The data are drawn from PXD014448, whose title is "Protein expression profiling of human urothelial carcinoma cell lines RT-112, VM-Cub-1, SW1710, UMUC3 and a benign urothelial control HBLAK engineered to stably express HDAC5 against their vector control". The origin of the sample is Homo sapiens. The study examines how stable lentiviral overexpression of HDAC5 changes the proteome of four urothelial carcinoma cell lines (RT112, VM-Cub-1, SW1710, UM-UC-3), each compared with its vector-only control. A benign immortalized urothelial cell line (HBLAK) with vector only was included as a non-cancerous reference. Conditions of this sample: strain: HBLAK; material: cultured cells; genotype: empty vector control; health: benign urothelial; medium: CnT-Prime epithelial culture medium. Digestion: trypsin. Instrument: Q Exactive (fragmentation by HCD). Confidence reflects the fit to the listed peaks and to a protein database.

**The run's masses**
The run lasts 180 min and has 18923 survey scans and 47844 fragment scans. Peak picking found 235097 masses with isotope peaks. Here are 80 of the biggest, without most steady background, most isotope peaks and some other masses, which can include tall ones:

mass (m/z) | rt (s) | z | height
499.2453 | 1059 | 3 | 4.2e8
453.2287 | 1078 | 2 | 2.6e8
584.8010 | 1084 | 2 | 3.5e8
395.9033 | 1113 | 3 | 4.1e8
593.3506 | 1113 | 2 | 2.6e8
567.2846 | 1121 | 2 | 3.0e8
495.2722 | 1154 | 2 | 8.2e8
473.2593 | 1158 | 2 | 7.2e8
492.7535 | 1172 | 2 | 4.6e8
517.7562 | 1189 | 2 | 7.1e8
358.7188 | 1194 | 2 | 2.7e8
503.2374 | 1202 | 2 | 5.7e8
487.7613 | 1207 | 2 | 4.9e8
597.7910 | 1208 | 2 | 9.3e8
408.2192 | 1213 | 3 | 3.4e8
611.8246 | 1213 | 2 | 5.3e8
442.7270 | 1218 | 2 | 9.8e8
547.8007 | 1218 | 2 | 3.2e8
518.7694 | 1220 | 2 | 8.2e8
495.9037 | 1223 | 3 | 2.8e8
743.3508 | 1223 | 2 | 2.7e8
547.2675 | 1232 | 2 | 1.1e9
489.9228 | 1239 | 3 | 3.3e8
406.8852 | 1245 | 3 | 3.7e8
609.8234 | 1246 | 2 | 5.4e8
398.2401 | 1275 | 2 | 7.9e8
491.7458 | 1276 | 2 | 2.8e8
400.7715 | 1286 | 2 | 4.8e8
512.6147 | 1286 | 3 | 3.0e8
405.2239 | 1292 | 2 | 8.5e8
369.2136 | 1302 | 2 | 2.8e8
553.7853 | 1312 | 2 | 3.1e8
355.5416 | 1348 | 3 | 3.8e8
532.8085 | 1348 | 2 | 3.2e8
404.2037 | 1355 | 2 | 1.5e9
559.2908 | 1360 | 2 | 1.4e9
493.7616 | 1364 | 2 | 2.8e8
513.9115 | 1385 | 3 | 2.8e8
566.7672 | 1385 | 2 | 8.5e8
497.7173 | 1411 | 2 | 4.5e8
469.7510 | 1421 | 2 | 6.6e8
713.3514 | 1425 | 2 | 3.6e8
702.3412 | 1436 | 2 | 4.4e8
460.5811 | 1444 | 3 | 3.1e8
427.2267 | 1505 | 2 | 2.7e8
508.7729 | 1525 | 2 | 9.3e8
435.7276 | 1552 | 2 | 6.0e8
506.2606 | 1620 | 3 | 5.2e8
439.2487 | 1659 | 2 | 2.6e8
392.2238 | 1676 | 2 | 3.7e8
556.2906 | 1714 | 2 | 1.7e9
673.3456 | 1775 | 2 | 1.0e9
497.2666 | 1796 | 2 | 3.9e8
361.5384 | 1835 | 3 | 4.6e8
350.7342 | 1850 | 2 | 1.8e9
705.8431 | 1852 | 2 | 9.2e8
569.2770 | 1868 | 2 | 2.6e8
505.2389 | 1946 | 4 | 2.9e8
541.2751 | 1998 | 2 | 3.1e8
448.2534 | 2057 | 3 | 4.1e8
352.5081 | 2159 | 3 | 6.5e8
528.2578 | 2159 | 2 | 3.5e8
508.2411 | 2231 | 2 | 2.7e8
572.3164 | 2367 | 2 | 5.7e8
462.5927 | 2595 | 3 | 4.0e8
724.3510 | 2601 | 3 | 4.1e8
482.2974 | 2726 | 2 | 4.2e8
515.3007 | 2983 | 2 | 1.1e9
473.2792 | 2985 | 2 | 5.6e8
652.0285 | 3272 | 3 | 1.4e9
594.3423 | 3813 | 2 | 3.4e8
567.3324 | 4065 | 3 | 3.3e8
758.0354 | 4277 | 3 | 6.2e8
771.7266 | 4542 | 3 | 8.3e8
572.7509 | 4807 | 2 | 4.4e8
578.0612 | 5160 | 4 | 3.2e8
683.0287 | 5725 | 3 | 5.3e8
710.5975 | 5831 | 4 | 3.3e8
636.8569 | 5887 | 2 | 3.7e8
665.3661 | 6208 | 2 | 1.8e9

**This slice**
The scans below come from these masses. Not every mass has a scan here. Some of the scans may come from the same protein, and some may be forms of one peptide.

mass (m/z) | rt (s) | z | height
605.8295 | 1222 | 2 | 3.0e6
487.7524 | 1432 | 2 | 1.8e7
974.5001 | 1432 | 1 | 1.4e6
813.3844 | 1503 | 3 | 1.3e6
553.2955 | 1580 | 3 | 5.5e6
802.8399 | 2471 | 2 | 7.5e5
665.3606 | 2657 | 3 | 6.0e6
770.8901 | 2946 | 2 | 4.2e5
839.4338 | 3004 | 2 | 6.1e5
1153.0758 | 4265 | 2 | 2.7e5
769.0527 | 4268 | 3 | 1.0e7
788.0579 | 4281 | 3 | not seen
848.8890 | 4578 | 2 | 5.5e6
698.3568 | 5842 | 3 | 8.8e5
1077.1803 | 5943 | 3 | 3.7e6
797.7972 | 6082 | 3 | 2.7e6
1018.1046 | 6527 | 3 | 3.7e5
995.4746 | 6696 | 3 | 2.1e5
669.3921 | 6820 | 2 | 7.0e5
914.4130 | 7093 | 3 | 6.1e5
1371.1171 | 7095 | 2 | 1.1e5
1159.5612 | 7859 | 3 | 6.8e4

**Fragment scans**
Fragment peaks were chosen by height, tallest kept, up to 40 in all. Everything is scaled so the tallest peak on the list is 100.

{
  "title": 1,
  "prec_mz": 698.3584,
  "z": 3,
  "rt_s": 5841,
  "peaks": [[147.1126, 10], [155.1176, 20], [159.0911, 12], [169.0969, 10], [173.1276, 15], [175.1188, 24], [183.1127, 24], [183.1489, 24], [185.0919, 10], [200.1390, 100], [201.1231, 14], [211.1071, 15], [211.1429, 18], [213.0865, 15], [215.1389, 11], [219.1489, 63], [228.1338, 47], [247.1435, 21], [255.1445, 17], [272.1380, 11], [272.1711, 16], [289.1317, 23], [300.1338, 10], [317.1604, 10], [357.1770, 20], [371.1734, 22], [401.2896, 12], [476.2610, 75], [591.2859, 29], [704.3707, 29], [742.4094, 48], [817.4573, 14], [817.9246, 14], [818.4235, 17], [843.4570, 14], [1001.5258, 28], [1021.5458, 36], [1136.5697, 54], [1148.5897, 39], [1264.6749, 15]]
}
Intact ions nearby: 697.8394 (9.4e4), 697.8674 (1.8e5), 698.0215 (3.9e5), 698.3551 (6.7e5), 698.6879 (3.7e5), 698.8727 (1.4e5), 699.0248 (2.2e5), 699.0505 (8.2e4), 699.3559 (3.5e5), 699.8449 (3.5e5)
Annotated peaks: y1 at 175.12, y2 at 272.17, y4 at 476.26, y5 at 591.29, y6 at 704.37, y7 at 817.46, y9 at 1021.55, y10 at 1136.57, y11 at 1264.67, y14++ at 817.92, b2 at 228.13, b3 at 357.18, y2-NH3 at 255.14, b2-NH3 at 211.11, a2 at 200.14, internal PL-CO at 183.15, internal PL at 211.14, internal C(cam)K at 289.13, internal PLC(cam) at 371.17, y14++ 13C at 818.42
Peptide call: NLETPLC(cam)KN(deam)GFLLDGFPR isolated at M+1 - 0.90

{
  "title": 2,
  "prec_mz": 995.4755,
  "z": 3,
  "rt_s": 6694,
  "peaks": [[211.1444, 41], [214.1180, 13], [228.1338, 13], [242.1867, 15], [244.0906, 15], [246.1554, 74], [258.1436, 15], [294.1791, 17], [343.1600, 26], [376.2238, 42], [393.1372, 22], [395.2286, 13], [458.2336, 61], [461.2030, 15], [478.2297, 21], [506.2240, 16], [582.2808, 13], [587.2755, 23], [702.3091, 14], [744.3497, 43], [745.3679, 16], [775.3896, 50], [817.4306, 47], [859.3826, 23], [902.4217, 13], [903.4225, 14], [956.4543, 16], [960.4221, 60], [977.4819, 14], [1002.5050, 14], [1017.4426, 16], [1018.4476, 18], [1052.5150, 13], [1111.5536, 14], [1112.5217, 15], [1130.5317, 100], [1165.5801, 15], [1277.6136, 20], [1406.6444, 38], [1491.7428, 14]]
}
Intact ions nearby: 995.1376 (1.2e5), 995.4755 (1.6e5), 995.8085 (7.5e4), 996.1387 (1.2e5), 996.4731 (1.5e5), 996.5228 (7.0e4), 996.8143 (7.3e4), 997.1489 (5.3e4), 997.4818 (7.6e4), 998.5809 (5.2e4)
Annotated peaks: y2 at 294.18, y3 at 395.23, y6 at 744.35, y7 at 859.38, y8 at 960.42, y10 at 1130.53, y12 at 1406.64, b2 at 242.19, b9++ at 582.28, b10 at 1277.61, y10-H2O at 1112.52, b6-NH3 at 775.39, b7-H2O at 903.42, internal NV at 214.12, internal EN at 244.09, internal ENV at 343.16
Peptide call: LKIYNC(cam)ELENVAEFEGLTDFSDTFK isolated at M+2 - 0.90

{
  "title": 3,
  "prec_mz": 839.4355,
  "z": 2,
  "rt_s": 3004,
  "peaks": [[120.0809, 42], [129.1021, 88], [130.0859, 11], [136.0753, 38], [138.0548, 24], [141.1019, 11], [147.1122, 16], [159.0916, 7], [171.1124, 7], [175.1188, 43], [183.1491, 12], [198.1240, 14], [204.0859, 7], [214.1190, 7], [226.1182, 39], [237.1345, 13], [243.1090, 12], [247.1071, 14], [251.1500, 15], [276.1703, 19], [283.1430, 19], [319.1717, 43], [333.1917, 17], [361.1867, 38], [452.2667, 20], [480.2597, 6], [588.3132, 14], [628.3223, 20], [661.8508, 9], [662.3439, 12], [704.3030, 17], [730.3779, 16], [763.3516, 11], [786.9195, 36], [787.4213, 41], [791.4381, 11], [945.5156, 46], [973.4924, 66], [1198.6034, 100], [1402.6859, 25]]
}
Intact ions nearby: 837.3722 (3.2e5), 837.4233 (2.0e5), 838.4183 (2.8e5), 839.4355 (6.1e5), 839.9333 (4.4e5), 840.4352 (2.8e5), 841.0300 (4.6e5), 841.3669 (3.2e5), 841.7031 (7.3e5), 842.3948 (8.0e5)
Annotated peaks: y1 at 175.12, y3 at 319.17, y7 at 763.35, y9 at 973.49, y11 at 1198.60, y13 at 1402.69, b2 at 276.17, b3 at 333.19, b4 at 480.26, a4 at 452.27, imm(F) at 120.08
Peptide call: FKGFPQPILSEDGSR - 0.99

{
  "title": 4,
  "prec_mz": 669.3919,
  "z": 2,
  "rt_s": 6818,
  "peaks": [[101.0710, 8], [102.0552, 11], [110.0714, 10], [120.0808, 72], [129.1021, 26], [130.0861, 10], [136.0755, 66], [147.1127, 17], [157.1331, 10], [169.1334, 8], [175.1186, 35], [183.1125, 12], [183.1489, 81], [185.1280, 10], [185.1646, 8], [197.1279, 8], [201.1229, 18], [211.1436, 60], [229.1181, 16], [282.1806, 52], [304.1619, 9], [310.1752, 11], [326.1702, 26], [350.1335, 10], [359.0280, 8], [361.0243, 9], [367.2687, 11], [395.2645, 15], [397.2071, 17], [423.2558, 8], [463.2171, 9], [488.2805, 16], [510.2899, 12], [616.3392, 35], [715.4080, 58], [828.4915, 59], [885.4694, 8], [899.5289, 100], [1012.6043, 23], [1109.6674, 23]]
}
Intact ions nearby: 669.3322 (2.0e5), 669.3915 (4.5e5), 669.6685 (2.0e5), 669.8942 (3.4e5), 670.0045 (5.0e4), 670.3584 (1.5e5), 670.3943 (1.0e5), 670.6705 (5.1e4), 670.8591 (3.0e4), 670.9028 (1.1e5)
Annotated peaks: y1 at 175.12, y2 at 304.16, y4 at 488.28, y5 at 616.34, y6 at 715.41, y7 at 828.49, y8 at 899.53, y9 at 1012.60, y10 at 1109.67, b2 at 229.12, b3 at 326.17, b5 at 510.29, a2 at 201.12, internal LA-CO at 157.13, internal PL-CO at 183.15, internal LA at 185.13, internal PL at 211.14, internal PLA at 282.18, internal PLAL at 395.26, internal DPLA at 397.21, imm(Q) at 101.07, imm(E) at 102.06
Peptide call: IDPLALVQAIER - 0.99

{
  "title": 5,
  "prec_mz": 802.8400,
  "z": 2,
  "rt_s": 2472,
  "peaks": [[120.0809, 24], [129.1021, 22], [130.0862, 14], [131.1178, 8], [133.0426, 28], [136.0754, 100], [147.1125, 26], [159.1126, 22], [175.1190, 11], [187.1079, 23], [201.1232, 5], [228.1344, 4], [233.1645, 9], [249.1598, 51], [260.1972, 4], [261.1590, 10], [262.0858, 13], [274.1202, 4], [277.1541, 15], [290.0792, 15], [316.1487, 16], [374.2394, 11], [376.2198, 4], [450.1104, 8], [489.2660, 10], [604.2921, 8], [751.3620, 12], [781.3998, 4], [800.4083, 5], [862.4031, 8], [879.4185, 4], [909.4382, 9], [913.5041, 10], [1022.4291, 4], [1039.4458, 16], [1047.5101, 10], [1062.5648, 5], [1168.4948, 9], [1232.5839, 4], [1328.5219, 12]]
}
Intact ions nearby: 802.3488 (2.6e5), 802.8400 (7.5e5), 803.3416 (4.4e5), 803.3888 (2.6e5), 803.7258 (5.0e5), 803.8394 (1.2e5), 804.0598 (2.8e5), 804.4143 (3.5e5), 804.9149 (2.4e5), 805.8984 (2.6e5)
Annotated peaks: y1 at 147.11, y2 at 260.20, y3 at 374.24, y4 at 489.27, y5 at 604.29, y6 at 751.36, y7 at 879.42, y8 at 1039.45, y9 at 1168.49, y10 at 1328.52, b2 at 277.15, y1-H2O at 129.10, y1-NH3 at 130.09, y8-NH3 at 1022.43, a2 at 249.16, internal NL at 228.13, internal C(cam)E-CO at 262.09, internal LC(cam) at 274.12, internal C(cam)E at 290.08, internal C(cam)EC(cam) at 450.11, imm(F) at 120.08, imm(C(cam)) at 133.04, imm(Y) at 136.08
Peptide call: YLC(cam)EC(cam)QFDDNLK - 0.99

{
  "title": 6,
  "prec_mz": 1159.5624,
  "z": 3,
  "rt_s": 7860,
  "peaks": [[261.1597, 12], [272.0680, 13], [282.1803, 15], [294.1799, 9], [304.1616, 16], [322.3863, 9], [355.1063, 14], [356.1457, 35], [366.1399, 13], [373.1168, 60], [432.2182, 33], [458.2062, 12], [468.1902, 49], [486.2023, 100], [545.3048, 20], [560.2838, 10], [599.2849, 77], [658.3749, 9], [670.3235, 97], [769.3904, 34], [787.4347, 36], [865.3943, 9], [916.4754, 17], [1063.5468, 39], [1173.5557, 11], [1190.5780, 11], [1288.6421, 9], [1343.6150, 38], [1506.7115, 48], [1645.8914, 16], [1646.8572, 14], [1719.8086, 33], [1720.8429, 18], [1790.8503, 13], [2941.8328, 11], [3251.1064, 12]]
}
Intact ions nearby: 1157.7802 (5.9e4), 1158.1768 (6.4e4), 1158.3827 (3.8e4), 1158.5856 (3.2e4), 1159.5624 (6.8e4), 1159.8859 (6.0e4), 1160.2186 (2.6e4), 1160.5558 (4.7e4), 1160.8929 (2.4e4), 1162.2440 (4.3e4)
Annotated peaks: y2 at 304.16, y3 at 432.22, y4 at 545.30, y6 at 787.43, y7 at 916.48, y8 at 1063.55, y12 at 1506.71, y15 at 1719.81, y16 at 1790.85, b2 at 272.07, b3 at 373.12, b4 at 486.20, b5 at 599.28, b6 at 670.32, b7 at 769.39, b3-H2O at 355.11, b4-H2O at 468.19, a4 at 458.21
Peptide call: C(cam)Q(-nh3)TLLAVLQTSSTGNEAGGVNSNQFEELLQER - 0.40

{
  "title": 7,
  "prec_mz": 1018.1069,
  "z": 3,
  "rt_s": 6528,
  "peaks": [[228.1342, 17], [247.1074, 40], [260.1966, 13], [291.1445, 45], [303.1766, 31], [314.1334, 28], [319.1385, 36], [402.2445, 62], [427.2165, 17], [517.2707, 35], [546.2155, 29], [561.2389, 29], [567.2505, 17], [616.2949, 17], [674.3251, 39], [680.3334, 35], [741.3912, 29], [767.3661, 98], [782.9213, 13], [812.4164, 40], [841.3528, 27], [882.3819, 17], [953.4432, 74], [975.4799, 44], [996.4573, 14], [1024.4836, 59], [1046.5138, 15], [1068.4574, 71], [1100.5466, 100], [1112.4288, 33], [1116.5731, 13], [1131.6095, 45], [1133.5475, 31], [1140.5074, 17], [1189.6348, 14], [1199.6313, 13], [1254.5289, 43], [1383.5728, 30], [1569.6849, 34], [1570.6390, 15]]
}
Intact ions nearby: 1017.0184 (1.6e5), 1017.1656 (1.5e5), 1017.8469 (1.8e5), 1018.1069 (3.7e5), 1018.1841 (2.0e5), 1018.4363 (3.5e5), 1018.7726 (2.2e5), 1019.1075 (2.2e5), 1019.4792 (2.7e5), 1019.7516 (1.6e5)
Annotated peaks: y3 at 402.24, y4 at 517.27, y5 at 680.33, y6 at 767.37, y7 at 953.44, y8 at 1024.48, y10 at 1254.53, y11 at 1383.57, y17++ at 1068.46, internal IN at 228.13, internal PSE at 314.13, internal PSEL at 427.22, internal PPGWE at 567.25
Peptide call: AASPSELTC(cam)PPGWEWEDDAWSYDINR - 0.90

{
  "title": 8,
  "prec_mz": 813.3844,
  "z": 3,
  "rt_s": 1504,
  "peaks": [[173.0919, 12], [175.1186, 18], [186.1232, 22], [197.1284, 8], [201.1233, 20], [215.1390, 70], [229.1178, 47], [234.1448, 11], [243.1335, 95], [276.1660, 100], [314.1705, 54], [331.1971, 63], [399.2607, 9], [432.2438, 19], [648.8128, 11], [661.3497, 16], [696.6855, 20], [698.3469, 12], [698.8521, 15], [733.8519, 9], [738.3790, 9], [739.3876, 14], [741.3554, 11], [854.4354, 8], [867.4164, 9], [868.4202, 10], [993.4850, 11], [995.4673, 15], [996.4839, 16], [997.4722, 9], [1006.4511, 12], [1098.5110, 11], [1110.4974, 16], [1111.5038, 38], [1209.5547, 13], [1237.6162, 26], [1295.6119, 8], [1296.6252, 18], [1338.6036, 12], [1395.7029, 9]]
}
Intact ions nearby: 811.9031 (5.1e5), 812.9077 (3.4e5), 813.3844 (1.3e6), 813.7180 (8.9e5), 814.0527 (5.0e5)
Annotated peaks: y2 at 234.14, y3 at 331.20, y4 at 432.24, y7 at 661.35, y11 at 993.49, y13 at 1209.55, y14 at 1338.60, y15++ at 733.85, y20++ at 1006.45, y22++ at 1098.51, b2 at 243.13, b3 at 314.17, a2 at 215.14, internal AT at 173.09
Peptide call: LEAIEDDSVKETDSSSASAATPSK - 0.90

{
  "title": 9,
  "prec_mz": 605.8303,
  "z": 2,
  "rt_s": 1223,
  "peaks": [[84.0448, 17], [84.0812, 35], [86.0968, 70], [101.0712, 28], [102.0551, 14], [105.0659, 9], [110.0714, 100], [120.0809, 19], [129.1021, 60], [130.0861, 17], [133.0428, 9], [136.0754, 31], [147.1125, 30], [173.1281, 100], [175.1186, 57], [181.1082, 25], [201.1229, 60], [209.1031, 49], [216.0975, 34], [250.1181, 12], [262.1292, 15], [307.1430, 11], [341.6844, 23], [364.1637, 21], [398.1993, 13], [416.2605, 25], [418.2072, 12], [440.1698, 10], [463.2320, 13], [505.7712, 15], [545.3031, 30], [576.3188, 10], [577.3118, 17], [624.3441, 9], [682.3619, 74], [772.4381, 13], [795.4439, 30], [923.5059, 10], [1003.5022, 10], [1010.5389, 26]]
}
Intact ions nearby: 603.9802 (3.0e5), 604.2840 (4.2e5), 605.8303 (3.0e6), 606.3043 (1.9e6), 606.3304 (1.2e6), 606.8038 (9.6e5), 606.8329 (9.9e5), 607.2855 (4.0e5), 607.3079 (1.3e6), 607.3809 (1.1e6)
Annotated peaks: y1 at 175.12, y4 at 416.26, y5 at 545.30, y6 at 682.36, y6++ at 341.68, y7 at 795.44, y8 at 923.51, y9 at 1010.54, y9++ at 505.77, b2 at 201.12, b7++ at 398.20, a2 at 173.13, internal SQ at 216.10, imm(E-H2O) at 84.04, imm(L/I) at 86.10, imm(Q) at 101.07, imm(E) at 102.06, imm(H) at 110.07
Peptide call: SLSQIHEAAVR - 0.99

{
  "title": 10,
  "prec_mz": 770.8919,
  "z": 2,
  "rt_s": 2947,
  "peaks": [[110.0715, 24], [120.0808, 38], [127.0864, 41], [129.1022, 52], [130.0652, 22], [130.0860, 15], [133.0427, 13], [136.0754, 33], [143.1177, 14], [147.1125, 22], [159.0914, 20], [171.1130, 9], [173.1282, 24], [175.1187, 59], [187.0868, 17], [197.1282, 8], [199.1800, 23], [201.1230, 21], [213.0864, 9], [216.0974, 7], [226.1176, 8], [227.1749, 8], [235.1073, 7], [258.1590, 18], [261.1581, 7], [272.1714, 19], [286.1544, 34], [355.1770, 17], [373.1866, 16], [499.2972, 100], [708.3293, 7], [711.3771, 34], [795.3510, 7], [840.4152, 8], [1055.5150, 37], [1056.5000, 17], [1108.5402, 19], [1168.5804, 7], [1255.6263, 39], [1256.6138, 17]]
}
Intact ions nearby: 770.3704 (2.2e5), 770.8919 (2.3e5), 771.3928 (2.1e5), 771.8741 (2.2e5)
Annotated peaks: y1 at 175.12, y4 at 499.30, y6 at 711.38, y7 at 840.42, y9 at 1055.52, y11 at 1255.63, b2 at 286.15, b3 at 373.19, b3-H2O at 355.18, a2 at 258.16, internal SI-CO at 173.13, internal PV at 197.13, internal SI at 201.12, internal PD at 213.09, internal SQ at 216.10, imm(W) at 159.09
Peptide call: VWSISQEPDPVQR - 0.99

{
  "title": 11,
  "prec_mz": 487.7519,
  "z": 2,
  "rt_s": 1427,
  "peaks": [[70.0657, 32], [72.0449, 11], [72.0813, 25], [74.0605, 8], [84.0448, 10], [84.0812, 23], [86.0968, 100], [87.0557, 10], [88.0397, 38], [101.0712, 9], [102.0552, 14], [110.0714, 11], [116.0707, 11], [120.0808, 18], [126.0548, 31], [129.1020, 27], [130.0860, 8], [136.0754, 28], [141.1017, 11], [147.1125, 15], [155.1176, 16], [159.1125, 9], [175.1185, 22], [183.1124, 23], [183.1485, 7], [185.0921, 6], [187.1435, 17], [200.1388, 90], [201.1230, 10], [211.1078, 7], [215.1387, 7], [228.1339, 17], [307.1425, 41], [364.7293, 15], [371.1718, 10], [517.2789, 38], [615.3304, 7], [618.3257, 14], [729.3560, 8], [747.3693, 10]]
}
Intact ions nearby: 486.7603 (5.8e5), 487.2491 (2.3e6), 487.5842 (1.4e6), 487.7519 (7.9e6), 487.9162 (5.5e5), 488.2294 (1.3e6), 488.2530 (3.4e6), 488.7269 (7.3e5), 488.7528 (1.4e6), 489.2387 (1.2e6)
Annotated peaks: y1 at 147.11, y2 at 307.14, y4 at 517.28, y5 at 618.33, y6 at 747.37, b2 at 228.13, y1-H2O at 129.10, y1-NH3 at 130.09, y6-H2O at 729.36, b2-NH3 at 211.11, a1 at 87.06, a2 at 200.14, internal PLC(cam) at 371.17, imm(P) at 70.07, imm(T) at 74.06, imm(E-H2O) at 84.04, imm(K-NH3) at 84.08, imm(L/I) at 86.10, imm(E) at 102.06
Peptide call: NLETPLC(cam)K - 0.99

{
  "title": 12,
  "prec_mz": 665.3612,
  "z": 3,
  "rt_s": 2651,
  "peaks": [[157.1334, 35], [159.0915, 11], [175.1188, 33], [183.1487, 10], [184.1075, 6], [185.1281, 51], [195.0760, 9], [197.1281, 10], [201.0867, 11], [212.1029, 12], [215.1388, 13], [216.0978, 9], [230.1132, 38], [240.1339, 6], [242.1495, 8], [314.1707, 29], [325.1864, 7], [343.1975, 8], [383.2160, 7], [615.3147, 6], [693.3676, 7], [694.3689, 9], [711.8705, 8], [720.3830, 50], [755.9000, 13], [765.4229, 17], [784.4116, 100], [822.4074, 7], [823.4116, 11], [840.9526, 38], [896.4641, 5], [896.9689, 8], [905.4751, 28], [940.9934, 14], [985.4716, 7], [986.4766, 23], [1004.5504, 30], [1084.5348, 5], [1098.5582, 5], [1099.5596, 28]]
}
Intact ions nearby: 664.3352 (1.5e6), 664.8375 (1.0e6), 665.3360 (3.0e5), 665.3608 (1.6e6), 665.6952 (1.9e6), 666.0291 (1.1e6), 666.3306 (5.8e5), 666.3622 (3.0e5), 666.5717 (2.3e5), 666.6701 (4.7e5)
Annotated peaks: y1 at 175.12, y10++ at 615.31, y12++ at 720.38, y13++ at 755.90, y14++ at 784.41, y15++ at 840.95, y16++ at 905.48, y17++ at 940.99, b2 at 185.13, b3 at 314.17, y9-NH3 at 1084.53, y12-NH3++ at 711.87, y16-H2O++ at 896.46, y16-NH3++ at 896.97, a2 at 157.13, internal AE at 201.09, internal IQ at 242.15
Peptide call: LAEIGAPIQGNREELVER - 0.90
Further peaks fit a co-eluting peptide: TQLYEYLQNR [z=2] - b2 at 230.11, b3 at 343.20, y5 at 693.37, y6 at 822.41, y7 at 985.47, y8 at 1098.56

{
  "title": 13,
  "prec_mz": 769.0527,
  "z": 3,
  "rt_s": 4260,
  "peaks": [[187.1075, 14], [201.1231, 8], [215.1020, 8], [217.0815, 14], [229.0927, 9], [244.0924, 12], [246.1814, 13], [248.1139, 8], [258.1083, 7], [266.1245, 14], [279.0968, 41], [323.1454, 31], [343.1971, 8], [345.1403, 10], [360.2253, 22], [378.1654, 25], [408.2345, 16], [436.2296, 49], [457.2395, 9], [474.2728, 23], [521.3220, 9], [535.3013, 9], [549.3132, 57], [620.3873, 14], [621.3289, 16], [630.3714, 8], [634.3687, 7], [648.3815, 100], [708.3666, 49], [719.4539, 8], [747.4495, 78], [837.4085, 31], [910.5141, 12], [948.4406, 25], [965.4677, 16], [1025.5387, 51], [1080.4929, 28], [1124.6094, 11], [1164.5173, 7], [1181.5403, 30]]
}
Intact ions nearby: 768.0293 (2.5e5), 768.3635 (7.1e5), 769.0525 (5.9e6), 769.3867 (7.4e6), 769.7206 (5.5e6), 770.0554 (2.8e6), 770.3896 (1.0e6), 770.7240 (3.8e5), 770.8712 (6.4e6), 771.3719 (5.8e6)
Annotated peaks: y2 at 246.18, y3 at 360.23, y5 at 621.33, y6 at 708.37, y7 at 837.41, y8 at 965.47, y9 at 1080.49, y10 at 1181.54, b3 at 266.12, b4 at 323.15, b5 at 436.23, b6 at 549.31, b7 at 648.38, b8 at 747.45, b9 at 910.51, b10 at 1025.54, b11 at 1124.61, y3-NH3 at 343.20, y4-NH3 at 457.24, y8-NH3 at 948.44, y10-NH3 at 1164.52, b3-H2O at 248.11, b7-H2O at 630.37, a5 at 408.23, a6 at 521.32, a7 at 620.39, a8 at 719.45, internal DV-CO at 187.11, internal VT at 201.12, internal DV at 215.10, internal TD at 217.08, internal NN at 229.09, internal DQ at 244.09, internal QE at 258.11, internal YD at 279.10, internal TDQ at 345.14, internal VYD at 378.17
Peptide call: GAHGIIVVYDVTDQESFNNVK - 0.99

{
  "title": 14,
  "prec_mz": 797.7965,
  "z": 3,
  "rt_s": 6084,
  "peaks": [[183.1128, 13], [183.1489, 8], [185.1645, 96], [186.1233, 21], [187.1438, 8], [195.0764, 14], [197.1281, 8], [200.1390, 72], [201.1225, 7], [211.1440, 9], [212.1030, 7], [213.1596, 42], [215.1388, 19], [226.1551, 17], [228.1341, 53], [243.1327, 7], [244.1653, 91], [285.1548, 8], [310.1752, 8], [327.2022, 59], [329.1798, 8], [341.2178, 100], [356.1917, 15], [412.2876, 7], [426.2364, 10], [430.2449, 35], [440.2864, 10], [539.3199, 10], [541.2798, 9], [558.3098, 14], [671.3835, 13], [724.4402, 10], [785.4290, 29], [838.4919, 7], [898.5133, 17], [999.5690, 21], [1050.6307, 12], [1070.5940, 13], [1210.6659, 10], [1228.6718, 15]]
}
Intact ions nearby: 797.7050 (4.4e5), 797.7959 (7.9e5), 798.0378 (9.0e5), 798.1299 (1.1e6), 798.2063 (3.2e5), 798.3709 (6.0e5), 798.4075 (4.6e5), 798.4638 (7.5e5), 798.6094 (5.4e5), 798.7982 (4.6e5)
Annotated peaks: y2 at 244.17, y3 at 430.24, y5 at 671.38, y6 at 785.43, y7 at 898.51, y8 at 999.57, y9 at 1070.59, y11 at 1228.67, b2 at 213.16, b3 at 327.20, b4 at 440.29, b10 at 1050.63, y2-H2O at 226.16, y4-NH3 at 541.28, y11-H2O at 1210.67, b3-NH3 at 310.18, a2 at 185.16, internal PL-CO at 183.15, internal GK at 186.12, internal LT-CO at 187.14, internal LT-H2O at 197.13, internal IN-CO at 200.14, internal PL at 211.14, internal LT at 215.14, internal IN at 228.13, internal NLG at 285.15, internal LTN at 329.18, internal INL at 341.22, internal NIQ at 356.19, internal PLTN at 426.24, internal PLTNL at 539.32
Peptide call: VINLGKPLTNLGTATLNIQWPK - 0.99

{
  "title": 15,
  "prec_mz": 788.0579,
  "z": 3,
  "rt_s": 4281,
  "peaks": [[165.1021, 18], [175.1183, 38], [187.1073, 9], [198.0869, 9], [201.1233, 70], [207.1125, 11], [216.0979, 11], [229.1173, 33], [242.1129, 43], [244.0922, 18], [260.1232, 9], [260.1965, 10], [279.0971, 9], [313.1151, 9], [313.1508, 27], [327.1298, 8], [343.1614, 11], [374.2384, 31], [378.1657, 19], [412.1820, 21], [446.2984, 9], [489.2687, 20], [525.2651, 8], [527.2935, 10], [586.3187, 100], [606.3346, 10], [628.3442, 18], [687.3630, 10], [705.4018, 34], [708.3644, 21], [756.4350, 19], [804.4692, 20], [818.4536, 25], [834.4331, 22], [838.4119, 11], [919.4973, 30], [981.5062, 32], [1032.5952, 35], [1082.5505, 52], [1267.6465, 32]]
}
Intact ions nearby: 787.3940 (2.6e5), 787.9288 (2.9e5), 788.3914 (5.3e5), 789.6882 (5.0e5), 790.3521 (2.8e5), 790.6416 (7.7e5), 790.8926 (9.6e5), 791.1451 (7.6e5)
Annotated peaks: y6 at 708.36, b6 at 606.33, b7 at 705.40, b8 at 804.47, b10 at 1082.55
Peptide call: GAH(cam)GIIVVYDVTDQESFNNVK - 0.20; else (cam)-GAHGIIVVYDVTDQESFNNVK - 0.05

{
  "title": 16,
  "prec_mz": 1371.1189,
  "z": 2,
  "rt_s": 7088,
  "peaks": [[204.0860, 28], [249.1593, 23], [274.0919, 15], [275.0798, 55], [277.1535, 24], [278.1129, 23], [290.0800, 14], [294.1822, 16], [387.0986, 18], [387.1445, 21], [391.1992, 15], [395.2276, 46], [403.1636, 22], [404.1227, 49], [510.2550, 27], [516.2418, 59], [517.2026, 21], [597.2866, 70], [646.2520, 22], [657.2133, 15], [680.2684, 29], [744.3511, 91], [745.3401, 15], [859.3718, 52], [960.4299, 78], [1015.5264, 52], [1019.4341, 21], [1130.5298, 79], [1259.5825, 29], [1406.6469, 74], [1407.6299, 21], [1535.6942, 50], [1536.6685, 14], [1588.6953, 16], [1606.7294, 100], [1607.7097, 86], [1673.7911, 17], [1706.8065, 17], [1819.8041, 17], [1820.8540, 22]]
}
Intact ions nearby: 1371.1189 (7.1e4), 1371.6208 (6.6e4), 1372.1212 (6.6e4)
Annotated peaks: y2 at 294.18, y3 at 395.23, y4 at 510.26, y5 at 597.29, y6 at 744.35, y7 at 859.37, y8 at 960.43, y10 at 1130.53, y11 at 1259.58, y12 at 1406.65, y13 at 1535.69, y14 at 1606.73, y16 at 1819.80, b2 at 277.15, b3 at 391.20, b5 at 680.27, y14-H2O at 1588.70, b8-NH3 at 1019.43, a2 at 249.16, internal NC(cam) at 275.08, internal YN at 278.11, internal C(cam)E at 290.08, internal C(cam)EL at 403.16, internal NC(cam)E at 404.12, internal NC(cam)EL at 517.20
Peptide call: IYNC(cam)ELENVAEFEGLTDFSDTFK - 0.99

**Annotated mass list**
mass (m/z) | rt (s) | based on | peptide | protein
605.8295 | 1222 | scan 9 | SLSQIHEAAVR | MYOF
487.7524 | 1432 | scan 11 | NLETPLC(cam)K | AK2
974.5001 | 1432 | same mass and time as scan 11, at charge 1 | NLETPLC(cam)K | AK2
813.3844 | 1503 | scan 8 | LEAIEDDSVKETDSSSASAATPSK | USP14
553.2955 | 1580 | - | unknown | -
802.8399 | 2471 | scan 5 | YLC(cam)EC(cam)QFDDNLK | RSF1
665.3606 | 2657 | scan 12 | LAEIGAPIQGNREELVER | SF3B2
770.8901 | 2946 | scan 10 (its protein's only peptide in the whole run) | VWSISQEPDPVQR | TRIM14 (rests on one peptide)
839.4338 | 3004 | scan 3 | FKGFPQPILSEDGSR | MYOF
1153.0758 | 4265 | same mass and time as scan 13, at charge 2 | GAHGIIVVYDVTDQESFNNVK | RAB1A
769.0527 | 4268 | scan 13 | GAHGIIVVYDVTDQESFNNVK | RAB1A
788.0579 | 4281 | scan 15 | GAH(cam)GIIVVYDVTDQESFNNVK (only a guess) | RAB1A, if the peptide is right
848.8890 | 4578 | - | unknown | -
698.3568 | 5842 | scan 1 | NLETPLC(cam)KN(deam)GFLLDGFPR isolated at M+1 | AK2
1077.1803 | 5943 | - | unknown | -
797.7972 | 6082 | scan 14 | VINLGKPLTNLGTATLNIQWPK | ITGA6
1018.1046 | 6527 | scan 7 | AASPSELTC(cam)PPGWEWEDDAWSYDINR | MYOF
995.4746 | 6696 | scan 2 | LKIYNC(cam)ELENVAEFEGLTDFSDTFK isolated at M+2 | MYOF
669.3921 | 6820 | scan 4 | IDPLALVQAIER | TRIP12
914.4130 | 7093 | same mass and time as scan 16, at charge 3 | IYNC(cam)ELENVAEFEGLTDFSDTFK | MYOF
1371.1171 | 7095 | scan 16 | IYNC(cam)ELENVAEFEGLTDFSDTFK | MYOF
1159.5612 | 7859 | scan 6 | C(cam)Q(-nh3)TLLAVLQTSSTGNEAGGVNSNQFEELLQER (only a guess) | TRIP11, if the peptide is right

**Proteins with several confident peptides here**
- Scans 1 and 11: 2 peptides of Adenylate kinase 2, mitochondrial (AK2, P54819). These scans cover residues 86-103 of its 239 residues.
- Scans 2, 3, 7, 9 and 16: 5 peptides of Myoferlin (MYOF, Q9NZM1). These scans cover residues 729-739, 961-986, 1478-1502 and 1683-1697 of its 2061 residues.